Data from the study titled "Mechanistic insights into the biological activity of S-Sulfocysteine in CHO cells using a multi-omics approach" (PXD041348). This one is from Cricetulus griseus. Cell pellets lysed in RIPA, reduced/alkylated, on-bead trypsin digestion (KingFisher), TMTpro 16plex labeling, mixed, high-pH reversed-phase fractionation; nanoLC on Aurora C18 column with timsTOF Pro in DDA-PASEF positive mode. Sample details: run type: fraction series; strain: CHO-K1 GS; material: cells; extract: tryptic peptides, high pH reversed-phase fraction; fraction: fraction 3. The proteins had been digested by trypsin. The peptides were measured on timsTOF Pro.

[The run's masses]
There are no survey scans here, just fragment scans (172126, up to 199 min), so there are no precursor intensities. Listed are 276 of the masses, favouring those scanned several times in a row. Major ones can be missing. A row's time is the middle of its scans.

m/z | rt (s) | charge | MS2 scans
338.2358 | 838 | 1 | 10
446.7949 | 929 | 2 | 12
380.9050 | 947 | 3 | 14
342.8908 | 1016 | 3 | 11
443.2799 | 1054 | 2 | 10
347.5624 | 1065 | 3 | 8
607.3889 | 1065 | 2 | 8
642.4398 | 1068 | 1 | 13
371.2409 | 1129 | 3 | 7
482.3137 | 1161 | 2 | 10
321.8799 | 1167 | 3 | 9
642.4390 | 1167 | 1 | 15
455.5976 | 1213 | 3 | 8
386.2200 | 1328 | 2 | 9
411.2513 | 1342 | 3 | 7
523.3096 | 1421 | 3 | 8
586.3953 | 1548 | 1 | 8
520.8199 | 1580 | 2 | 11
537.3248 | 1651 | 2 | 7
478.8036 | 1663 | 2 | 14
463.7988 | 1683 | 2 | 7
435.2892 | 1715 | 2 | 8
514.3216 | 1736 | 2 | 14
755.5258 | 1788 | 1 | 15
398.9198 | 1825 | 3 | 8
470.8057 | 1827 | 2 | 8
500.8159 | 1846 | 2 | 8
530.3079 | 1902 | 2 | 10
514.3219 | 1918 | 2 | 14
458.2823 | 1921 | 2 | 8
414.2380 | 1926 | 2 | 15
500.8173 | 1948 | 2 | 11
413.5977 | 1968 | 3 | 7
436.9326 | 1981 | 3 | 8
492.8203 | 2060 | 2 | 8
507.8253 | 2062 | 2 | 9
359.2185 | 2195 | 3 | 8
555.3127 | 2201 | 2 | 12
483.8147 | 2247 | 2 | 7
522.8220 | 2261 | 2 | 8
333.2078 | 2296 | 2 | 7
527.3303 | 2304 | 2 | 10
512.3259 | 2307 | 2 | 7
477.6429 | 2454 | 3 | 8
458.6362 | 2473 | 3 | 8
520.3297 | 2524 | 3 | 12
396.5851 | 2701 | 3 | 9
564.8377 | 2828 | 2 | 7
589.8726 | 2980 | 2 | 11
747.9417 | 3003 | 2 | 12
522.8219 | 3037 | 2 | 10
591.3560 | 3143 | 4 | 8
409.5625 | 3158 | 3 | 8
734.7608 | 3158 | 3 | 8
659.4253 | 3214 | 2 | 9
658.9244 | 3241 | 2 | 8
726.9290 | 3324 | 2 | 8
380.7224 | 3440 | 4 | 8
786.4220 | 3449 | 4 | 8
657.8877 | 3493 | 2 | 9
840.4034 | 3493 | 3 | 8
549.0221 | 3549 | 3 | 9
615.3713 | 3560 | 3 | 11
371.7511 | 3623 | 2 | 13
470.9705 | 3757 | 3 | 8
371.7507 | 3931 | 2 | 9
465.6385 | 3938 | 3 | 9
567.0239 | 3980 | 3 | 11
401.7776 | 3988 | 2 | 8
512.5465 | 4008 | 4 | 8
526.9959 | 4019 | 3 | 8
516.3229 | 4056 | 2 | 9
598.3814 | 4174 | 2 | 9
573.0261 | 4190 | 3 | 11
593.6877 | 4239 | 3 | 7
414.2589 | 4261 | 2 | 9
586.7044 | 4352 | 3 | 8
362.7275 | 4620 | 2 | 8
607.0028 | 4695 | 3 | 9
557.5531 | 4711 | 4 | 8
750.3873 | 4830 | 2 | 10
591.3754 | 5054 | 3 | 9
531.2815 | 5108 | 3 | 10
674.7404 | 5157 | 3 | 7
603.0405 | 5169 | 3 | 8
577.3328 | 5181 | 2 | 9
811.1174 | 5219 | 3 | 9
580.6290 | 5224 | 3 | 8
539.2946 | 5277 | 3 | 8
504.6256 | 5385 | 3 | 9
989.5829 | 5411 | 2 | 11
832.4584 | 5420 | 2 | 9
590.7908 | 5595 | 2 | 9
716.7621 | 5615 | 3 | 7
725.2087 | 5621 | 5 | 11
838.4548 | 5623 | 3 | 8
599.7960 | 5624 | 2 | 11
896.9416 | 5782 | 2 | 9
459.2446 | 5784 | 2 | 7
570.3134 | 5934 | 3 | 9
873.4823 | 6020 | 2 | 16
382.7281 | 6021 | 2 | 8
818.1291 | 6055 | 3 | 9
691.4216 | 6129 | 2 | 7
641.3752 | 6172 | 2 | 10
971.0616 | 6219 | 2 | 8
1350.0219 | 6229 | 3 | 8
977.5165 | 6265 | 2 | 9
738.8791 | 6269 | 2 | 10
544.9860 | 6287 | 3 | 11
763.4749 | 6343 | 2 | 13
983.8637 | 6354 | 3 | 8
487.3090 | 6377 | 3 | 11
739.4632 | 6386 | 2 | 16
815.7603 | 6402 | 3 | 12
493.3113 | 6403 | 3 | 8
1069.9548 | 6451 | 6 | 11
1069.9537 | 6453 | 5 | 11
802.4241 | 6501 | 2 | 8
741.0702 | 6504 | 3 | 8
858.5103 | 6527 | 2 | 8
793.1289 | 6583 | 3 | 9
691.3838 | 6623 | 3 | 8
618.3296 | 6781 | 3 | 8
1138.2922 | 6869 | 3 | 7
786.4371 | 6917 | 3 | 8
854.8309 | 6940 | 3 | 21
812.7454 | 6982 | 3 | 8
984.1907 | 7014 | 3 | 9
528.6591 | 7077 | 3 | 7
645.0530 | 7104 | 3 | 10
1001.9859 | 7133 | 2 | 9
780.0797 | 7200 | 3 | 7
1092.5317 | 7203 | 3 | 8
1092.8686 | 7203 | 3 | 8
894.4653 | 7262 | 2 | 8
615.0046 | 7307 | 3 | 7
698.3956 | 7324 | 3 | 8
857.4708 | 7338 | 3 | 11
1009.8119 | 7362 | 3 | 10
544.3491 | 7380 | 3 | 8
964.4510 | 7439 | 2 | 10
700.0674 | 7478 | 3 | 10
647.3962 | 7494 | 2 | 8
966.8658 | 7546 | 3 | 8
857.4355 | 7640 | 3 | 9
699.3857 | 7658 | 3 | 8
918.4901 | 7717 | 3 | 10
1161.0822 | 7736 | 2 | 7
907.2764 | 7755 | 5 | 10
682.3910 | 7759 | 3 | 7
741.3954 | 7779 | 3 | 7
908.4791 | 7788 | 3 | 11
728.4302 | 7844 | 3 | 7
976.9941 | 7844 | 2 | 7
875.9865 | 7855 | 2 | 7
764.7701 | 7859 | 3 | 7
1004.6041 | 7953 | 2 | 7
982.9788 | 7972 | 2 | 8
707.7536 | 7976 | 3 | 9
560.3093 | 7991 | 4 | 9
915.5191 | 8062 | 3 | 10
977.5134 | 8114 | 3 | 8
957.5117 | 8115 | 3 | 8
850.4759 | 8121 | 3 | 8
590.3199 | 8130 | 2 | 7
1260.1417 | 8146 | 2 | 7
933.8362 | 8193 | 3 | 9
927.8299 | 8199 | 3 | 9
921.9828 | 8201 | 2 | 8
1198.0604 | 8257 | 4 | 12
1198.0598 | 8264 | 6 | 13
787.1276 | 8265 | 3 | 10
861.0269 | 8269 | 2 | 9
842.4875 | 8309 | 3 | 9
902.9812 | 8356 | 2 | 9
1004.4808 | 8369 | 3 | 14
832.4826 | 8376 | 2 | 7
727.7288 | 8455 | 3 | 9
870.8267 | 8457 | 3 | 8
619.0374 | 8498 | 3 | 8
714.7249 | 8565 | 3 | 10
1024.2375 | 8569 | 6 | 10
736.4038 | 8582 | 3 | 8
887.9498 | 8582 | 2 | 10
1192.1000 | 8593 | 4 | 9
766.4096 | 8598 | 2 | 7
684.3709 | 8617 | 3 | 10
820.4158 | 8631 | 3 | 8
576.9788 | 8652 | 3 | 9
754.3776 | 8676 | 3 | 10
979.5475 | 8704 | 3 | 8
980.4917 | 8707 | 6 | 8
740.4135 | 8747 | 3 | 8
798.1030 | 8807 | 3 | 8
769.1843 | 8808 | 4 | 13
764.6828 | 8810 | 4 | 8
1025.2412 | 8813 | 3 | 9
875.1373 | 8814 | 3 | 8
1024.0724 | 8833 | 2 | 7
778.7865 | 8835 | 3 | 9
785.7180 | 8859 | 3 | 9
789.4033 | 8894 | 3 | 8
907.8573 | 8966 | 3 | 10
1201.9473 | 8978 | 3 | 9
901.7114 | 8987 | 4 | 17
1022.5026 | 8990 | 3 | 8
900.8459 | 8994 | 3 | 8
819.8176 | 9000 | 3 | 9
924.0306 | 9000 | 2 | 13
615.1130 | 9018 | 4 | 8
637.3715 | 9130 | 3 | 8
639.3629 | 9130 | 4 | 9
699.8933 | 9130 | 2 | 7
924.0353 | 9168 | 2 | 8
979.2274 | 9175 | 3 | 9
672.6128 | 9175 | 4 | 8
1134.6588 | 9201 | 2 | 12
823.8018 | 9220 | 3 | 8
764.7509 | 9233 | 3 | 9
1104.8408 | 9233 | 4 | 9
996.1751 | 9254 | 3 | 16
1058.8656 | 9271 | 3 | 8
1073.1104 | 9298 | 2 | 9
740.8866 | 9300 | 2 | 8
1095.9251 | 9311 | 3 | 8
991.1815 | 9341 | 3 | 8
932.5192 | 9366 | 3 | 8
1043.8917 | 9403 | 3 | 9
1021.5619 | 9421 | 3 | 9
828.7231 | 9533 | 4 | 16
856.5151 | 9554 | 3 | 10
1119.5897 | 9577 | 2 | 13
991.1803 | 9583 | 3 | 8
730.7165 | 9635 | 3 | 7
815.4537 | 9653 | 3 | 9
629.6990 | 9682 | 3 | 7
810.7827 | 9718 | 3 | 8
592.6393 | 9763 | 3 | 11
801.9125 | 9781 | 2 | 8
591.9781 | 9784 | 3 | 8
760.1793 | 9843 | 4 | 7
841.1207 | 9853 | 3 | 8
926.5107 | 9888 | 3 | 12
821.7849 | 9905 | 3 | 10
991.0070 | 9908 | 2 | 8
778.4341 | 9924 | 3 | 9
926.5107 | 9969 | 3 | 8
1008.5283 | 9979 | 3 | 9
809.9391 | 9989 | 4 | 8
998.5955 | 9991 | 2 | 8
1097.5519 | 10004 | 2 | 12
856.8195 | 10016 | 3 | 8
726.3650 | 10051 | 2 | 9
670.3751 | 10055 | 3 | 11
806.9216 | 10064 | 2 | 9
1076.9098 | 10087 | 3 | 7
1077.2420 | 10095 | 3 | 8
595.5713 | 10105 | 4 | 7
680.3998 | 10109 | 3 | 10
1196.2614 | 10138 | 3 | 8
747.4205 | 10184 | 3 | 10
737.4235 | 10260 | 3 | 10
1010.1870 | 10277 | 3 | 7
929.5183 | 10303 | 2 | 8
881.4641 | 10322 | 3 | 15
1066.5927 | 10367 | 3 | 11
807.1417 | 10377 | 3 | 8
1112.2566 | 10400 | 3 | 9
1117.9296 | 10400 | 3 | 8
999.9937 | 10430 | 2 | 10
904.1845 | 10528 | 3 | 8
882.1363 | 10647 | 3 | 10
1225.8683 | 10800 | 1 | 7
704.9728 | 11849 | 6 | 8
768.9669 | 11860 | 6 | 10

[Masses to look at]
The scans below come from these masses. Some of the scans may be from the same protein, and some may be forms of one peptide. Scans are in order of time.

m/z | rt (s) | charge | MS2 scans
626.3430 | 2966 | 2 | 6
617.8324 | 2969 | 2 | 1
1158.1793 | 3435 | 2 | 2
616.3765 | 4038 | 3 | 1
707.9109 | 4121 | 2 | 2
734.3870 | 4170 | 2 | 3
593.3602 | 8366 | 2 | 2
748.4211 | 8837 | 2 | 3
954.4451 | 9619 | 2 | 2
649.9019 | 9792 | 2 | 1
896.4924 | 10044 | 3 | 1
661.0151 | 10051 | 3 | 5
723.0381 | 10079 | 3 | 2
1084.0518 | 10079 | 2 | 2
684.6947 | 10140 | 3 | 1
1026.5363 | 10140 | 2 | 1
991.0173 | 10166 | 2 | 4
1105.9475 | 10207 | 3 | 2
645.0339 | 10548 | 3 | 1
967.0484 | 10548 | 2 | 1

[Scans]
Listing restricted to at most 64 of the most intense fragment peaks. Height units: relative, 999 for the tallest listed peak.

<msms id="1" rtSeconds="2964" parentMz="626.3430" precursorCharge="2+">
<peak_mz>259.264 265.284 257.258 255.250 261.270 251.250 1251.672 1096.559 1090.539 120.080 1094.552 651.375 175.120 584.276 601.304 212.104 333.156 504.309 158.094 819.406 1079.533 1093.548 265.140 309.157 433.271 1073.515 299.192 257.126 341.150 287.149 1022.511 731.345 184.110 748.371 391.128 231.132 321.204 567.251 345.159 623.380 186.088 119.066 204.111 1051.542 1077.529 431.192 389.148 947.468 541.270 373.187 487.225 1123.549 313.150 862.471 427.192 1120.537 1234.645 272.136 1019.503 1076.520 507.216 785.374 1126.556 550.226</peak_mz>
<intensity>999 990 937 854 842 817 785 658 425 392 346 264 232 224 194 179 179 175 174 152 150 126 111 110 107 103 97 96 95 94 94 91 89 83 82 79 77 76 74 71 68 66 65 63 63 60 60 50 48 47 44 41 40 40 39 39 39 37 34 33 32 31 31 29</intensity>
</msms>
What each peak is: 175.120 y1, 601.304 y5, 748.371 y6, 819.406 y7, 433.271 b1, 504.309 b2, 651.375 b3, 862.471 b5, 158.094 y1-NH3, 272.136 y2-NH3, 487.225 y4-NH3, 584.276 y5-NH3, 731.345 y6-NH3, 623.380 a3, 1251.672 precursor, 120.080 Imm-F
Putative peptide: [+304.2071]-QAFPNTNR - firm
Protein: Elongation factor 1-gamma (Eef1g, A0A9J7JHW4)

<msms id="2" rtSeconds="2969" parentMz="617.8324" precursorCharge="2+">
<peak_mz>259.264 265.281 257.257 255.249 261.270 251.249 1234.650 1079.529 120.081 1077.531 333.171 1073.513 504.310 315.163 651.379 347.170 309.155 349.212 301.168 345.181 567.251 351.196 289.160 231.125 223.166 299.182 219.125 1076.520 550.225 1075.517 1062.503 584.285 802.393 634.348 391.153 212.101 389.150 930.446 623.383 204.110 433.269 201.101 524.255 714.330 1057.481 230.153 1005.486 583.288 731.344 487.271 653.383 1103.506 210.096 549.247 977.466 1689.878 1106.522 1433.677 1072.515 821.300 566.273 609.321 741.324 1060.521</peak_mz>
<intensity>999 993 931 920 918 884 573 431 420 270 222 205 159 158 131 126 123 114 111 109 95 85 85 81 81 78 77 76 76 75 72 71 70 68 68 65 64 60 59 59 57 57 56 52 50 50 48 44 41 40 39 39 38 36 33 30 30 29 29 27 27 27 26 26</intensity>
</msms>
What each peak is: 289.160 y2, 584.285 y5, 731.344 y6, 802.393 y7, 433.269 b1, 504.310 b2, 651.379 b3, 1060.521 b7, 566.273 y5-H2O, 567.251 y5-NH3, 714.330 y6-NH3, 634.348 b3-NH3, 623.383 a3, 609.321 precursor-NH3++, 1234.650 precursor, 120.081 Imm-F
Putative peptide: [+304.2071]-QAFPN[-17.0265]TNR - speculative
Protein: Elongation factor 1-gamma (Eef1g, A0A9J7JHW4), if the peptide is right

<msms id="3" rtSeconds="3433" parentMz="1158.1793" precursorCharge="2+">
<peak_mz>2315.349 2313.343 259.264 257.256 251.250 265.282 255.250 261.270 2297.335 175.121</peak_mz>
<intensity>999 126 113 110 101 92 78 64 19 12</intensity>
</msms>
What each peak is: 175.121 y1, 2315.349 precursor
Putative peptide: [+304.2071]-QATENAK[+304.2071]EEVK[+304.2071]R - tentative
Protein: Elongation factor 1-gamma (Eef1g, A0A9J7JHW4), if the peptide is right

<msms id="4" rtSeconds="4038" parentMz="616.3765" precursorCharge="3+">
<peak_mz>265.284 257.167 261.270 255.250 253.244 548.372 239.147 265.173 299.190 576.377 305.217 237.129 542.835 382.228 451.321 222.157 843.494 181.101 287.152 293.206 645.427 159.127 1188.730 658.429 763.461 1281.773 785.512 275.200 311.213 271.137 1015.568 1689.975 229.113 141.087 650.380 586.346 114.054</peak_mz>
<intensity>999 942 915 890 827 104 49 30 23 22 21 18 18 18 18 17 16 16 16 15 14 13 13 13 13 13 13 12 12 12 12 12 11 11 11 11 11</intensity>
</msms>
What each peak is: 451.321 y1, 548.372 y2, 763.461 y4, 542.835 b4++, 586.346 b5++, 650.380 b6++
Putative peptide: [+304.2071]-K[+304.2071]FAESQPK[+304.2071] - good
Protein: Elongation factor 1-gamma (Eef1g, A0A9J7JHW4)

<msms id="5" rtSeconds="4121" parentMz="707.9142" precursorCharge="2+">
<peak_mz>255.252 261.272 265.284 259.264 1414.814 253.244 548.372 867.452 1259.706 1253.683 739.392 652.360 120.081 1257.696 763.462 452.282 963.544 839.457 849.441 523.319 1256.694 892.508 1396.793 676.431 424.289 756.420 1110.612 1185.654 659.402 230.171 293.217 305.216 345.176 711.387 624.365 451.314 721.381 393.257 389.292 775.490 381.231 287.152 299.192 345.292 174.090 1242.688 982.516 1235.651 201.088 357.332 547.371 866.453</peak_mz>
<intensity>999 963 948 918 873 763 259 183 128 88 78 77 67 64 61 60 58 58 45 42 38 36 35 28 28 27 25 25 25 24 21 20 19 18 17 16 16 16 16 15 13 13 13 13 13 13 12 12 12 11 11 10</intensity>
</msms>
Against scan 4, this peptide measures about 432.29 Da lighter. The peaks in common include that scan's y1, y2 and y4.
What each peak is: 451.314 y1, 548.372 y2, 676.431 y3, 763.462 y4, 892.508 y5, 963.544 y6, 452.282 b1, 523.319 b2, 652.360 b3, 739.392 b4, 867.452 b5, 659.402 y3-NH3, 721.381 b4-H2O, 849.441 b5-H2O, 424.289 a1, 624.365 a3, 839.457 a5, 1414.814 precursor, 120.081 Imm-F, 305.216 tag ion
Putative peptide: [+304.2071]-FAESQPK[+304.2071] - good
Protein: Elongation factor 1-gamma (Eef1g, A0A9J7JHW4)

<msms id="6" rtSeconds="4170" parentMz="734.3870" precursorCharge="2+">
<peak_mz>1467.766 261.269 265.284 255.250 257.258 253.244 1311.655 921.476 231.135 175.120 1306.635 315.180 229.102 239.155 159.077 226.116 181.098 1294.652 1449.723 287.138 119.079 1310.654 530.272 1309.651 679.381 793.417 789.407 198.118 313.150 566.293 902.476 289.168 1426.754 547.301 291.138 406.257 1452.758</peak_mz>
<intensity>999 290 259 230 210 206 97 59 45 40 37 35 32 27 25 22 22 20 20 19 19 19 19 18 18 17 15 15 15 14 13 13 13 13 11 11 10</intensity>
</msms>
What each peak is: 175.120 y1, 547.301 y4, 789.407 y6, 902.476 y7, 406.257 b1, 566.293 b2, 679.381 b3, 793.417 b4, 921.476 b5, 530.272 y4-NH3, 1467.766 precursor
Putative peptide: [+304.2071]-TC[+57.0215]INQPQFR - good
Protein: Elongation factor 1-gamma (Eef1g, A0A9J7JHW4)

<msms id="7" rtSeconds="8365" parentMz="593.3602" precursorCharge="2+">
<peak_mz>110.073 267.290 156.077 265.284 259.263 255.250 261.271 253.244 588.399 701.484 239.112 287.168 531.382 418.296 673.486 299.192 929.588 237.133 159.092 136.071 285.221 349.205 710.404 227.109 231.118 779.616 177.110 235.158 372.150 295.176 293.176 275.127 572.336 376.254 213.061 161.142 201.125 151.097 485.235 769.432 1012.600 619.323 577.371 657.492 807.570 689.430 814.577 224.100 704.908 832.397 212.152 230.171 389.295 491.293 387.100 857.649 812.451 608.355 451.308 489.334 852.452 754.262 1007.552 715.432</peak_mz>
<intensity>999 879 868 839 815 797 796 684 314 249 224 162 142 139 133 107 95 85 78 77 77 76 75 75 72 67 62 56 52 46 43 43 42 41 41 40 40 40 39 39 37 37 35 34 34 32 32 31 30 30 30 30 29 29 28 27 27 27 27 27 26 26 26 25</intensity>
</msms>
What each peak is: 156.077 y1, 372.150 y3, 485.235 y4, 418.296 b1, 531.382 b2, 588.399 b3, 701.484 b4, 814.577 b5, 929.588 b6, 239.112 y2-H2O, 673.486 a4, 110.073 Imm-H
Putative peptide: [+304.2071]-ILGLLDTH - firm
Protein: Elongation factor 1-gamma (Eef1g, A0A9J7JHW4)

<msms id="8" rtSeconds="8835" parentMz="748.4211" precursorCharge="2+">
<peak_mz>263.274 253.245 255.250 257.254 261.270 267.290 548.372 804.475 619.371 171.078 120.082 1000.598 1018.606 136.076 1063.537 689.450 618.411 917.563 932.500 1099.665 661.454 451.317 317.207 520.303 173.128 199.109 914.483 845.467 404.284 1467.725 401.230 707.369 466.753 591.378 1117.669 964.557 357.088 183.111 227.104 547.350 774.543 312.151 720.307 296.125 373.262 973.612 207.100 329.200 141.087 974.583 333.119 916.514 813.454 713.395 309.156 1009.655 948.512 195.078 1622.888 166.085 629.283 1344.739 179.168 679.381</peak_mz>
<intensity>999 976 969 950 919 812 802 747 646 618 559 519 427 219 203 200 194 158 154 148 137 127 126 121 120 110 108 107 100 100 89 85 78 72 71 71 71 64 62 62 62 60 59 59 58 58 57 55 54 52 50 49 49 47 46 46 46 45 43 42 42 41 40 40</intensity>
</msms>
What each peak is: 404.284 b1, 618.411 b3, 689.450 b4, 804.475 b5, 917.563 b6, 1018.606 b7, 1117.669 b8, 1000.598 b7-H2O, 1099.665 b8-H2O, 661.454 a4
Putative peptide: [+304.2071]-VTLADITVVC[+57.0215]T - firm
Protein: Elongation factor 1-gamma (Eef1g, A0A9J7JHW4)

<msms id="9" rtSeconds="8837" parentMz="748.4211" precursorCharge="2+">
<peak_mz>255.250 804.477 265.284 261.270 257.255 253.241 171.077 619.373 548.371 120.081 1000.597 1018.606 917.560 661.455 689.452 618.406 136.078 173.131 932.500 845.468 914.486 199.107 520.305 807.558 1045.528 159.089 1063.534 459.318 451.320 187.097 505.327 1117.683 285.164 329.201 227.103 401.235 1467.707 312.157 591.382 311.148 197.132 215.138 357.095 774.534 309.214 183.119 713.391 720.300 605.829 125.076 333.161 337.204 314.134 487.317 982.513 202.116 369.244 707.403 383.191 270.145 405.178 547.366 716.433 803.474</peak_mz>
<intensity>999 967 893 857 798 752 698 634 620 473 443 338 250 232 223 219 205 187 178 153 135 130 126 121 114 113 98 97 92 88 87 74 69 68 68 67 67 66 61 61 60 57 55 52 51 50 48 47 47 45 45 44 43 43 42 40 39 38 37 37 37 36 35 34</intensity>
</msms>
The same precursor as scan 8 and at about the same time. Recurring here: that scan's b3, b4, b5, b6, b7 and b8.
What each peak is: 505.327 b2, 618.406 b3, 689.452 b4, 804.477 b5, 917.560 b6, 1018.606 b7, 1117.683 b8, 487.317 b2-H2O, 1000.597 b7-H2O, 661.455 a4
Putative peptide: [+304.2071]-VTLADITVVC[+57.0215]T - firm
Protein: Elongation factor 1-gamma (Eef1g, A0A9J7JHW4)

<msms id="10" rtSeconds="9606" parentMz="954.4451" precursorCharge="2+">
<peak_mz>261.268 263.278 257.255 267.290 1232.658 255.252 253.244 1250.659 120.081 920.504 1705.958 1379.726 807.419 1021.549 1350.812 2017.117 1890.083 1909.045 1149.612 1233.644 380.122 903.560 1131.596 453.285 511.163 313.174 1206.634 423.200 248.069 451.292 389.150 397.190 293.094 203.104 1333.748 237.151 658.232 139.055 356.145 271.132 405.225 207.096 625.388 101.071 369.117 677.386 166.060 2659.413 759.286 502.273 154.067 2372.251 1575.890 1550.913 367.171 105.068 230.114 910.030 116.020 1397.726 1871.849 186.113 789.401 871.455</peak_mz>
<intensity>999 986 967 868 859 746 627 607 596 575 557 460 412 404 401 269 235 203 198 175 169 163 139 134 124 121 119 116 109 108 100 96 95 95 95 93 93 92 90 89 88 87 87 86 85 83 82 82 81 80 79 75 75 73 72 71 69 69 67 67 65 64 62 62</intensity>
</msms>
What each peak is: 293.094 y2, 380.122 y3, 511.163 y4, 658.232 y5, 759.286 y6, 807.419 b4, 920.504 b5, 1021.549 b6, 1149.612 b7, 1250.659 b8, 1397.726 b9, 1131.596 b7-H2O, 1232.658 b8-H2O, 1379.726 b9-H2O, 356.145 PEE internal, 101.071 Imm-Q, 120.081 Imm-F
Putative peptide: [+304.2071]-FPEELTQTFMSC[+57.0215]N - firm
Protein: Elongation factor 1-gamma (Eef1g, A0A9J7JHW4)

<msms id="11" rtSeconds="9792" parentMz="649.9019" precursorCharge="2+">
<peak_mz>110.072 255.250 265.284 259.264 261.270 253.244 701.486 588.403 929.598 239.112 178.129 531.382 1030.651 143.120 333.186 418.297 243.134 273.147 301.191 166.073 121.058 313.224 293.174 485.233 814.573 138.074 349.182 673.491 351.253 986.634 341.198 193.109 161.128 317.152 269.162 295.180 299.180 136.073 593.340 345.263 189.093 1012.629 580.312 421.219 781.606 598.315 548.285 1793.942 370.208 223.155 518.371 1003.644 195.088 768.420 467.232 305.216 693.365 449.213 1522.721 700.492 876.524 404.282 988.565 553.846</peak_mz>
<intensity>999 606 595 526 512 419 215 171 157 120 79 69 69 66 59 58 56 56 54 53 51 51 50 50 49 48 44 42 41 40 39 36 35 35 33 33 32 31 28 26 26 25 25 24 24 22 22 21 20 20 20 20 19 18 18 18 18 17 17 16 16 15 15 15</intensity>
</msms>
Compared with scan 7, this peptide measures about 113.08 Da heavier. The peaks in common include that scan's b1, b2, b3, b4, b5 and b6. Shifted by that mass: that scan's y1 to 269.162 (y2 here), y3 to 485.233 (y4 here), y4 to 598.315 (y5 here).
What each peak is: 269.162 y2, 370.208 y3, 485.233 y4, 598.315 y5, 768.420 y7, 418.297 b1, 531.382 b2, 588.403 b3, 701.486 b4, 814.573 b5, 929.598 b6, 1030.651 b7, 467.232 y4-H2O, 580.312 y5-H2O, 1012.629 b7-H2O, 673.491 a4, 110.072 Imm-H, 305.216 tag ion
Putative peptide: [+304.2071]-ILGLLDTHL - firm
Protein: Elongation factor 1-gamma (Eef1g, A0A9J7JHW4)

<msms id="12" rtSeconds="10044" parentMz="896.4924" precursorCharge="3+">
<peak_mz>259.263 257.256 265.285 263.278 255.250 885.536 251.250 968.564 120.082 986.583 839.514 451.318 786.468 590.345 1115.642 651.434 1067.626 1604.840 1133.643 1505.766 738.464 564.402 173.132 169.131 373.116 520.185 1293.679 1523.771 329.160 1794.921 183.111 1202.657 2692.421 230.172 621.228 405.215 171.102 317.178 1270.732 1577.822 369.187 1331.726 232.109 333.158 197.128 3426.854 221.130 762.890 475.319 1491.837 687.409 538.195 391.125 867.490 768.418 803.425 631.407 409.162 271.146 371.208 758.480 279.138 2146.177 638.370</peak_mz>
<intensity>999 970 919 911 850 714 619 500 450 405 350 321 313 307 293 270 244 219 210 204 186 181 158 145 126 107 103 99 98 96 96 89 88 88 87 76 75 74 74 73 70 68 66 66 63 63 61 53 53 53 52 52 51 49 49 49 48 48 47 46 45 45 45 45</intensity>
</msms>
What each peak is: no ion series assigned
Putative peptide: unassigned
Some peaks fit a peptide that may have been co-isolated: [+304.2071]-VADPVVTFC[+57.0215]ETVVETSSLK[+304.2071], charge 3, m/z 897.16; its peaks: 451.318 y1, 475.319 b2, 564.402 y2, 590.345 b3, 651.434 y3, 738.464 y4, 786.468 b5, 839.514 y5, 885.536 b6, 968.564 y6, 986.583 b7, 1067.626 y7, 1293.679 b9, 1523.771 b11

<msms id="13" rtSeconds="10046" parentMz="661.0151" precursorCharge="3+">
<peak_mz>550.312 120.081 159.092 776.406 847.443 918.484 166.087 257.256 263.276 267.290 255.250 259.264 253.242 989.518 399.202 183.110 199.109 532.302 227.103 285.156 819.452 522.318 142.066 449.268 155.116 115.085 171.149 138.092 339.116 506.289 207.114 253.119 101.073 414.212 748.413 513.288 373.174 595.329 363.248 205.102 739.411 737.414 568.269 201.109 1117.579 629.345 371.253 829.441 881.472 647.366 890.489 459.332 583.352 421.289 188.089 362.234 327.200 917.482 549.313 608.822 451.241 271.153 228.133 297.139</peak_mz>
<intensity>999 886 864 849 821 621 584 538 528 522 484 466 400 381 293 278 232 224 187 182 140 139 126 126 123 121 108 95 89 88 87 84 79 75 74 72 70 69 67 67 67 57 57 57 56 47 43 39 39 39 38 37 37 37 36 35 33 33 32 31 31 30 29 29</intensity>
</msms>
What each peak is: 166.087 y1, 253.119 y2, 362.234 b1, 449.268 b2, 550.312 b3, 647.366 b4, 776.406 b5, 847.443 b6, 918.484 b7, 989.518 b8, 1117.579 b9, 532.302 b3-H2O, 829.441 b6-H2O, 522.318 a3, 748.413 a5, 819.452 a6, 890.489 a7, 199.109 TP internal, 227.103 PE internal, 228.133 QV internal, 327.200 QVV internal, 414.212 VQW internal, 568.269 PEAAAQ internal, 120.081 Imm-F, 159.092 Imm-W
Putative peptide: [+304.2071]-GSTPEAAAQVVQWVSF - firm
Protein: Elongation factor 1-gamma (Eef1g, A0A9J7JHW4)

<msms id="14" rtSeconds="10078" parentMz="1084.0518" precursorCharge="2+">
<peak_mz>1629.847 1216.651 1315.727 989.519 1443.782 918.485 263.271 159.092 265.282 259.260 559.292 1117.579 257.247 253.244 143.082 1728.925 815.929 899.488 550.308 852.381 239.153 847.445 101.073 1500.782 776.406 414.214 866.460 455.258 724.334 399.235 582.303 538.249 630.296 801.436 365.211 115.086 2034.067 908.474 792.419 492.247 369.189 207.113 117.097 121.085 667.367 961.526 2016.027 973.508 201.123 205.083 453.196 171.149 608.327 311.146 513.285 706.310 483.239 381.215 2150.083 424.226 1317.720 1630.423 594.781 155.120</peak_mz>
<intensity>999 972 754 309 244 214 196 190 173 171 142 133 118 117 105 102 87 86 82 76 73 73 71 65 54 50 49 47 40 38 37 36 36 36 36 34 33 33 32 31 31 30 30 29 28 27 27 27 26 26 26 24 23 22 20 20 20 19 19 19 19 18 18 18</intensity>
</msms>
Against scan 13, this peptide measures about 186.07 Da heavier. Recurring here: scan 13's b3, b5, b6, b7, b8 and b9.
What each peak is: 205.083 y2, 538.249 y5, 724.334 y6, 852.381 y7, 550.308 b3, 776.406 b5, 847.445 b6, 918.485 b7, 989.519 b8, 1117.579 b9, 1216.651 b10, 1315.727 b11, 1443.782 b12, 1629.847 b13, 1728.925 b14, 2034.067 b17, 706.310 y6-H2O, 2016.027 b17-H2O, 961.526 a8, 115.086 AA-CO internal, 143.082 AA internal, 414.214 VQW internal, 455.258 QVVQ internal, 513.285 VVQW internal, 159.092 Imm-W
Putative peptide: [+304.2071]-GSTPEAAAQVVQWVSFAD - firm
Protein: Elongation factor 1-gamma (Eef1g, A0A9J7JHW4)

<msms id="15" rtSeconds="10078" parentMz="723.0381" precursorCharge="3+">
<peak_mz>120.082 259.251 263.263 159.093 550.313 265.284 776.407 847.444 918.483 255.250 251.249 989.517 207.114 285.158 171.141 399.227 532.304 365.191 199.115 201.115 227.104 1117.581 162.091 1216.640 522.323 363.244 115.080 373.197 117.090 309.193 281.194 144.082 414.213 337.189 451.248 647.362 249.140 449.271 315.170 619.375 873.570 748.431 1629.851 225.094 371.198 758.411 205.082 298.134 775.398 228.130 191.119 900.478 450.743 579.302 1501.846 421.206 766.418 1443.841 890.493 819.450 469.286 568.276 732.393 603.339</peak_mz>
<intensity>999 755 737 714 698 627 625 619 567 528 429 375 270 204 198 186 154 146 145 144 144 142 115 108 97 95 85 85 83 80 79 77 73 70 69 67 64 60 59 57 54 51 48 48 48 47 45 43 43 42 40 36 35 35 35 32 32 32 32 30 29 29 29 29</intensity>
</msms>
The same neutral mass as scan 14, in a different charge state and at about the same time. Recurring here: that scan's b5, b6, b7, b8, b9, b10, b13 and y2.
What each peak is: 205.082 y2, 449.271 b2, 550.313 b3, 647.362 b4, 776.407 b5, 847.444 b6, 918.483 b7, 989.517 b8, 1117.581 b9, 1216.640 b10, 1629.851 b13, 532.304 b3-H2O, 900.478 b7-H2O, 522.323 a3, 619.375 a4, 819.450 a6, 414.213 VQW internal, 120.082 Imm-F, 159.093 Imm-W
Putative peptide: [+304.2071]-GSTPEAAAQVVQWVSFAD - firm
Protein: Elongation factor 1-gamma (Eef1g, A0A9J7JHW4)

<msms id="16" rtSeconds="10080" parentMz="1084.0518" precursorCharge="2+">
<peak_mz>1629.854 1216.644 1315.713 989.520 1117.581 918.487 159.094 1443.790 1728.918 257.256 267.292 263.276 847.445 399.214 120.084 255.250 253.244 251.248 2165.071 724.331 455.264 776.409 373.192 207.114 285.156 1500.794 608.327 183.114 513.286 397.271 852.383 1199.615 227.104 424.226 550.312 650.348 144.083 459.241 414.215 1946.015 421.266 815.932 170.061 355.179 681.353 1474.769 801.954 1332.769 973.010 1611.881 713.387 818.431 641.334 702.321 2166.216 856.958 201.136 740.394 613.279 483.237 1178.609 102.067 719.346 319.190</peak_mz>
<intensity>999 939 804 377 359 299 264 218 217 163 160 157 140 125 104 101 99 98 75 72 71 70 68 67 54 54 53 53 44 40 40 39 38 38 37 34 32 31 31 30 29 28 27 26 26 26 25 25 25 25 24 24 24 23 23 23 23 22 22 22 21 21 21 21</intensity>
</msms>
Same precursor as scan 14 and at about the same time. Recurring here: that scan's b8, b9, b10, b11, b13, b14, y6 and y7.
What each peak is: 724.331 y6, 852.383 y7, 550.312 b3, 776.409 b5, 847.445 b6, 918.487 b7, 989.520 b8, 1117.581 b9, 1216.644 b10, 1315.713 b11, 1629.854 b13, 1728.918 b14, 1199.615 b10-NH3, 1946.015 b16-NH3, 421.266 a2, 227.104 PE internal, 414.215 VQW internal, 159.094 Imm-W
Putative peptide: [+304.2071]-GSTPEAAAQVVQWVSFAD - firm
Protein: Elongation factor 1-gamma (Eef1g, A0A9J7JHW4)

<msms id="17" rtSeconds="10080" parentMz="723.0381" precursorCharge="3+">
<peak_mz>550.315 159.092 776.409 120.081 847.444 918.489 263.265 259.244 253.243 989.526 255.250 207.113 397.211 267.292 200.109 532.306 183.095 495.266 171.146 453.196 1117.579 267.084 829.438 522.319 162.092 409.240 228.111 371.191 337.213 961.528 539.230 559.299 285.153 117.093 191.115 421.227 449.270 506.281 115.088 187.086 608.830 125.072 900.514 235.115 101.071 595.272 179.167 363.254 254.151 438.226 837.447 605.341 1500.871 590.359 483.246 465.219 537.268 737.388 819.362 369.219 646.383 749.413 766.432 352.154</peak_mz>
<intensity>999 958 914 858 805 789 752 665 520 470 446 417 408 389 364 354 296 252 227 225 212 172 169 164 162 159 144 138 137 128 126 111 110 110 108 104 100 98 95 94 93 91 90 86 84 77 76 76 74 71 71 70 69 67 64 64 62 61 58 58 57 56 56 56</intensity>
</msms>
The same precursor as scan 15 and at about the same time. Shared peaks include scan 15's b2, b3, b5, b6, b7, b8 and b9.
What each peak is: 352.154 y3, 449.270 b2, 550.315 b3, 776.409 b5, 847.444 b6, 918.489 b7, 989.526 b8, 1117.579 b9, 532.306 b3-H2O, 829.438 b6-H2O, 522.319 a3, 961.528 a8, 101.071 Imm-Q, 120.081 Imm-F, 159.092 Imm-W
Putative peptide: [+304.2071]-GSTPEAAAQVVQWVSFAD - good
Protein: Elongation factor 1-gamma (Eef1g, A0A9J7JHW4)

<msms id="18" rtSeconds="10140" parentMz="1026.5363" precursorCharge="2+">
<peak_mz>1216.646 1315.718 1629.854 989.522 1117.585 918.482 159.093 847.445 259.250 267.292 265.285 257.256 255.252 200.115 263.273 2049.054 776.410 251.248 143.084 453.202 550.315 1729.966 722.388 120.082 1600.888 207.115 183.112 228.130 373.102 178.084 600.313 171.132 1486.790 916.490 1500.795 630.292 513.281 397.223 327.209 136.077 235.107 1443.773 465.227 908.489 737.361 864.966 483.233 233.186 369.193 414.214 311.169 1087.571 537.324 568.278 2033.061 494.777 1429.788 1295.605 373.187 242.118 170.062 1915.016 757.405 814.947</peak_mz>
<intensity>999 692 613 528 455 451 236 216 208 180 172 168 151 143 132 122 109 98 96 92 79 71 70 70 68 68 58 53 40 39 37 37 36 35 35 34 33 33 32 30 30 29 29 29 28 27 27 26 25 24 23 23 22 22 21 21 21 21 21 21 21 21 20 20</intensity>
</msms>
Relative to scan 13, the neutral mass is about 71.03 Da heavier. Recurring here: scan 13's b3, b5, b6, b7, b8 and b9.
What each peak is: 737.361 y6, 550.315 b3, 776.410 b5, 847.445 b6, 918.482 b7, 989.522 b8, 1117.585 b9, 1216.646 b10, 1315.718 b11, 1443.773 b12, 1629.854 b13, 235.107 SF internal, 373.187 WVS internal, 414.214 VQW internal, 513.281 VVQW internal, 120.082 Imm-F, 159.093 Imm-W
Putative peptide: [+304.2071]-GSTPEAAAQVVQWVSFA - firm
Protein: Elongation factor 1-gamma (Eef1g, A0A9J7JHW4)

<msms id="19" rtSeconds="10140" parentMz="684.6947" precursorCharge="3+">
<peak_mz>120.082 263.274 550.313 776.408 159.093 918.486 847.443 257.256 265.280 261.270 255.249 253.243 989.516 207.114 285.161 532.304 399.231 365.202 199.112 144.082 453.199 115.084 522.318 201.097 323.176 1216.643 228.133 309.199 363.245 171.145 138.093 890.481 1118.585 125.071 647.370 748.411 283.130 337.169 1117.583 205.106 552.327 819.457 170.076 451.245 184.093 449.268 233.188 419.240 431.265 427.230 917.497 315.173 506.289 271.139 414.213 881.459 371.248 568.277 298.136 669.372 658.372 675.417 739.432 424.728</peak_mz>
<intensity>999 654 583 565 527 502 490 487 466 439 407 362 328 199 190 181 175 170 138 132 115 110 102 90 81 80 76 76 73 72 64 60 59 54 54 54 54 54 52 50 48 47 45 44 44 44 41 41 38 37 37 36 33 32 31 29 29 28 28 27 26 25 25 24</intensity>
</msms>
Same neutral mass as scan 18, in a different charge state and at about the same time. Recurring here: scan 18's b3, b5, b6, b7, b8, b9 and b10.
What each peak is: 449.268 b2, 550.313 b3, 647.370 b4, 776.408 b5, 847.443 b6, 918.486 b7, 989.516 b8, 1117.583 b9, 1216.643 b10, 917.497 y8-H2O, 532.304 b3-H2O, 522.318 a3, 748.411 a5, 890.481 a7, 228.133 QV internal, 271.139 AAQ internal, 298.136 PEA internal, 414.213 VQW internal, 120.082 Imm-F, 159.093 Imm-W, 1118.585 b9 iso1
Putative peptide: [+304.2071]-GSTPEAAAQVVQWVSFA - firm
Protein: Elongation factor 1-gamma (Eef1g, A0A9J7JHW4)

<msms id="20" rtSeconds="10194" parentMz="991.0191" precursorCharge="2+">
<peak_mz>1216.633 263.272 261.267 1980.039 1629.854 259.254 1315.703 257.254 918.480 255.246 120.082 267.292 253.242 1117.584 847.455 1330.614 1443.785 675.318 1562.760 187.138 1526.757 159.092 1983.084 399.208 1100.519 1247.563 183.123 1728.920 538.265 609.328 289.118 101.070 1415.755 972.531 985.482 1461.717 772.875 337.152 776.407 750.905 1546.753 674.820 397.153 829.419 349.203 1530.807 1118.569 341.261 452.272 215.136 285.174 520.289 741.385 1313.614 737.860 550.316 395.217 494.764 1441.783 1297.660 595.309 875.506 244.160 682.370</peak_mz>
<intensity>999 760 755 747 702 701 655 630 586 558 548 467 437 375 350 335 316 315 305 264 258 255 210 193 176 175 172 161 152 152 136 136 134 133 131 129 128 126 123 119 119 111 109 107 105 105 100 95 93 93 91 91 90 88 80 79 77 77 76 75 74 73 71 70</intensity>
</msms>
Same neutral mass as scan 13, at another charge, but 2 min later. Shared peaks include scan 13's b3, b5, b6, b7 and b9.
What each peak is: 538.265 y4, 550.316 b3, 776.407 b5, 847.455 b6, 918.480 b7, 1117.584 b9, 1216.633 b10, 1315.703 b11, 1443.785 b12, 1629.854 b13, 1728.920 b14, 101.070 Imm-Q, 120.082 Imm-F, 159.092 Imm-W
Putative peptide: [+304.2071]-GSTPEAAAQVVQWVSF - firm
Protein: Elongation factor 1-gamma (Eef1g, A0A9J7JHW4)

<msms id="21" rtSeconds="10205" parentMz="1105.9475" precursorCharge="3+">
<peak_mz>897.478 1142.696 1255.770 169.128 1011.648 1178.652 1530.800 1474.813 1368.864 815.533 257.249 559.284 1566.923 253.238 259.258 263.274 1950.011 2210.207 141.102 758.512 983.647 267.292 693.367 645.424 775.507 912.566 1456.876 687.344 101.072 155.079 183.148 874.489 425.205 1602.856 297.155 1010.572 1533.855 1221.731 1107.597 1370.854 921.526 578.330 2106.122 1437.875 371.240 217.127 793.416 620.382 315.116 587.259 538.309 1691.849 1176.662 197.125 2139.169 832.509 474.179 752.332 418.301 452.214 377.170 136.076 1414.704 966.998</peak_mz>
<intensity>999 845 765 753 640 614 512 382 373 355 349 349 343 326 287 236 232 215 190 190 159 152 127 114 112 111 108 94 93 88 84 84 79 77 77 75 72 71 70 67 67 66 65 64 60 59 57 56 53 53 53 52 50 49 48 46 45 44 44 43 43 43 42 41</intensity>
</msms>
What each peak is: 559.284 y5, 687.344 y6, 897.478 y8, 1010.572 y9, 1178.652 y11, 1474.813 y14, 1602.856 y15, 418.301 b1, 645.424 b3, 758.512 b4, 815.533 b5, 912.566 b6, 1011.648 b7, 1142.696 b8, 1255.770 b9, 1368.864 b10, 793.416 y15-NH3++, 1437.875 b11-H2O, 1566.923 b12-H2O, 297.155 QPA internal, 578.330 PAQPAL internal, 620.382 PALPIQ internal, 101.072 Imm-Q
Putative peptide: [+304.2071]-IINLGPVMLISEEQPAQPALPIQPEGTR - firm
Protein: Phosphatidylinositol-4,5-bisphosphate 4-phosphatase (Pip4p2, A0A061IG96)

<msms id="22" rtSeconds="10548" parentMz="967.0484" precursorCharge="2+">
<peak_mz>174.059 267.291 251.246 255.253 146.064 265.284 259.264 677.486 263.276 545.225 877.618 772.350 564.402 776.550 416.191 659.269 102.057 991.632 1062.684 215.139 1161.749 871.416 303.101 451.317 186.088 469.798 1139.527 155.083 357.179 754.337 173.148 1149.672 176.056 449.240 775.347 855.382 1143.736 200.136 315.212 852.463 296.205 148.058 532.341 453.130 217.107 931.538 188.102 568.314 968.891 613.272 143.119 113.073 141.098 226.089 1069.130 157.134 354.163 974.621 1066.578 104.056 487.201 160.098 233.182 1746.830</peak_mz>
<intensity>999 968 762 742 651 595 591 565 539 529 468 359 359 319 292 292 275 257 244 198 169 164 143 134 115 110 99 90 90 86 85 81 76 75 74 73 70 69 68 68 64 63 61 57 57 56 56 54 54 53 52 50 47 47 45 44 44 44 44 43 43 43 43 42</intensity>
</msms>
What each peak is: 451.317 y1, 564.402 y2, 677.486 y3, 776.550 y4, 877.618 y5, 991.632 y6, 1062.684 y7, 1161.749 y8, 174.059 b1, 303.101 b2, 416.191 b3, 545.225 b4, 659.269 b5, 772.350 b6, 871.416 b7, 974.621 y6-NH3, 1143.736 y8-H2O, 754.337 b6-H2O, 1139.527 b10-H2O, 146.064 a1, 186.088 AN internal
Putative peptide: [+42.0106]-MELENIVANTVLLK[+304.2071] - firm
Protein: G protein-coupled receptor kinase (Grk5, A0A9J7GTL5)

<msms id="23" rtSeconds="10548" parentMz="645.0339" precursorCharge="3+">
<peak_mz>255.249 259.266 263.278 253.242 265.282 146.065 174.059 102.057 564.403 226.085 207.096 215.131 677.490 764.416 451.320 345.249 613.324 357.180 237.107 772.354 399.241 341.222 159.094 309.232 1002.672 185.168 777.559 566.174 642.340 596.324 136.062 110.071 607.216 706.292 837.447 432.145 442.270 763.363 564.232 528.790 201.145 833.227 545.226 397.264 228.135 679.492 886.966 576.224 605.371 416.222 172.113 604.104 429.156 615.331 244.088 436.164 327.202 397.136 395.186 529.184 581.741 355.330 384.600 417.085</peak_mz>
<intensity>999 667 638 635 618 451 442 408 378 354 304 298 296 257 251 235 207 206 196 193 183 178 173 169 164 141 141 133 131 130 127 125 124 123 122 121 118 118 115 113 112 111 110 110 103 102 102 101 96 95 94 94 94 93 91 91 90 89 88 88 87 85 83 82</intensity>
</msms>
The same neutral mass as scan 22, in a different charge state and at about the same time. Recurring here: that scan's b1, b4, b6, y1, y2 and y3.
What each peak is: 451.320 y1, 564.403 y2, 677.490 y3, 174.059 b1, 545.226 b4, 772.354 b6, 146.065 a1
Putative peptide: [+42.0106]-MELENIVANTVLLK[+304.2071] - good
Protein: G protein-coupled receptor kinase (Grk5, A0A9J7GTL5)

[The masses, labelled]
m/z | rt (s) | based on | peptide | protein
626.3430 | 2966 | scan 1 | [+304.2071]-QAFPNTNR | Eef1g
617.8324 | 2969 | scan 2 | [+304.2071]-QAFPN[-17.0265]TNR (only a guess) | Eef1g, if the peptide is right
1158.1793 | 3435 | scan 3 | [+304.2071]-QATENAK[+304.2071]EEVK[+304.2071]R (uncertain) | Eef1g, if the peptide is right
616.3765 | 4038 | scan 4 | [+304.2071]-K[+304.2071]FAESQPK[+304.2071] | Eef1g
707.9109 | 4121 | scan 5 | [+304.2071]-FAESQPK[+304.2071] | Eef1g
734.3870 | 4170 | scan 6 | [+304.2071]-TC[+57.0215]INQPQFR | Eef1g
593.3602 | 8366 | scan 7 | [+304.2071]-ILGLLDTH | Eef1g
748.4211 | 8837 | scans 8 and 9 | [+304.2071]-VTLADITVVC[+57.0215]T | Eef1g
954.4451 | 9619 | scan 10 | [+304.2071]-FPEELTQTFMSC[+57.0215]N | Eef1g
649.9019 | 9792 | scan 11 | [+304.2071]-ILGLLDTHL | Eef1g
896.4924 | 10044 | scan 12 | no label | -
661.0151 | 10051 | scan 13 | [+304.2071]-GSTPEAAAQVVQWVSF | Eef1g
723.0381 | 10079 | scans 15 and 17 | [+304.2071]-GSTPEAAAQVVQWVSFAD | Eef1g
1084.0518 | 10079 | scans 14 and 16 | [+304.2071]-GSTPEAAAQVVQWVSFAD | Eef1g
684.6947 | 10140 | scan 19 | [+304.2071]-GSTPEAAAQVVQWVSFA | Eef1g
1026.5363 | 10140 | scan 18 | [+304.2071]-GSTPEAAAQVVQWVSFA | Eef1g
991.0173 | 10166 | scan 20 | [+304.2071]-GSTPEAAAQVVQWVSF | Eef1g
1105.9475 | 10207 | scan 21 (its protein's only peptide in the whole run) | [+304.2071]-IINLGPVMLISEEQPAQPALPIQPEGTR | Pip4p2 (rests on one peptide)
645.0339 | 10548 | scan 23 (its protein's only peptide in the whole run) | [+42.0106]-MELENIVANTVLLK[+304.2071] | Grk5 (rests on one peptide)
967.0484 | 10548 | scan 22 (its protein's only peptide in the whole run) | [+42.0106]-MELENIVANTVLLK[+304.2071] | Grk5 (rests on one peptide)

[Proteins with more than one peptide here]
- Scans 1, 4, 5, 6, 7, 8, 9, 10, 11, 13, 14, 15, 16, 17, 18, 19 and 20: 11 peptides of Elongation factor 1-gamma (Eef1g, A0A9J7JHW4). These scans cover residues 86-103, 138-146, 157-167, 182-189, 193-201, 220-227 and 328-340 of its 437 residues. Scans 2 and 3 may belong here too.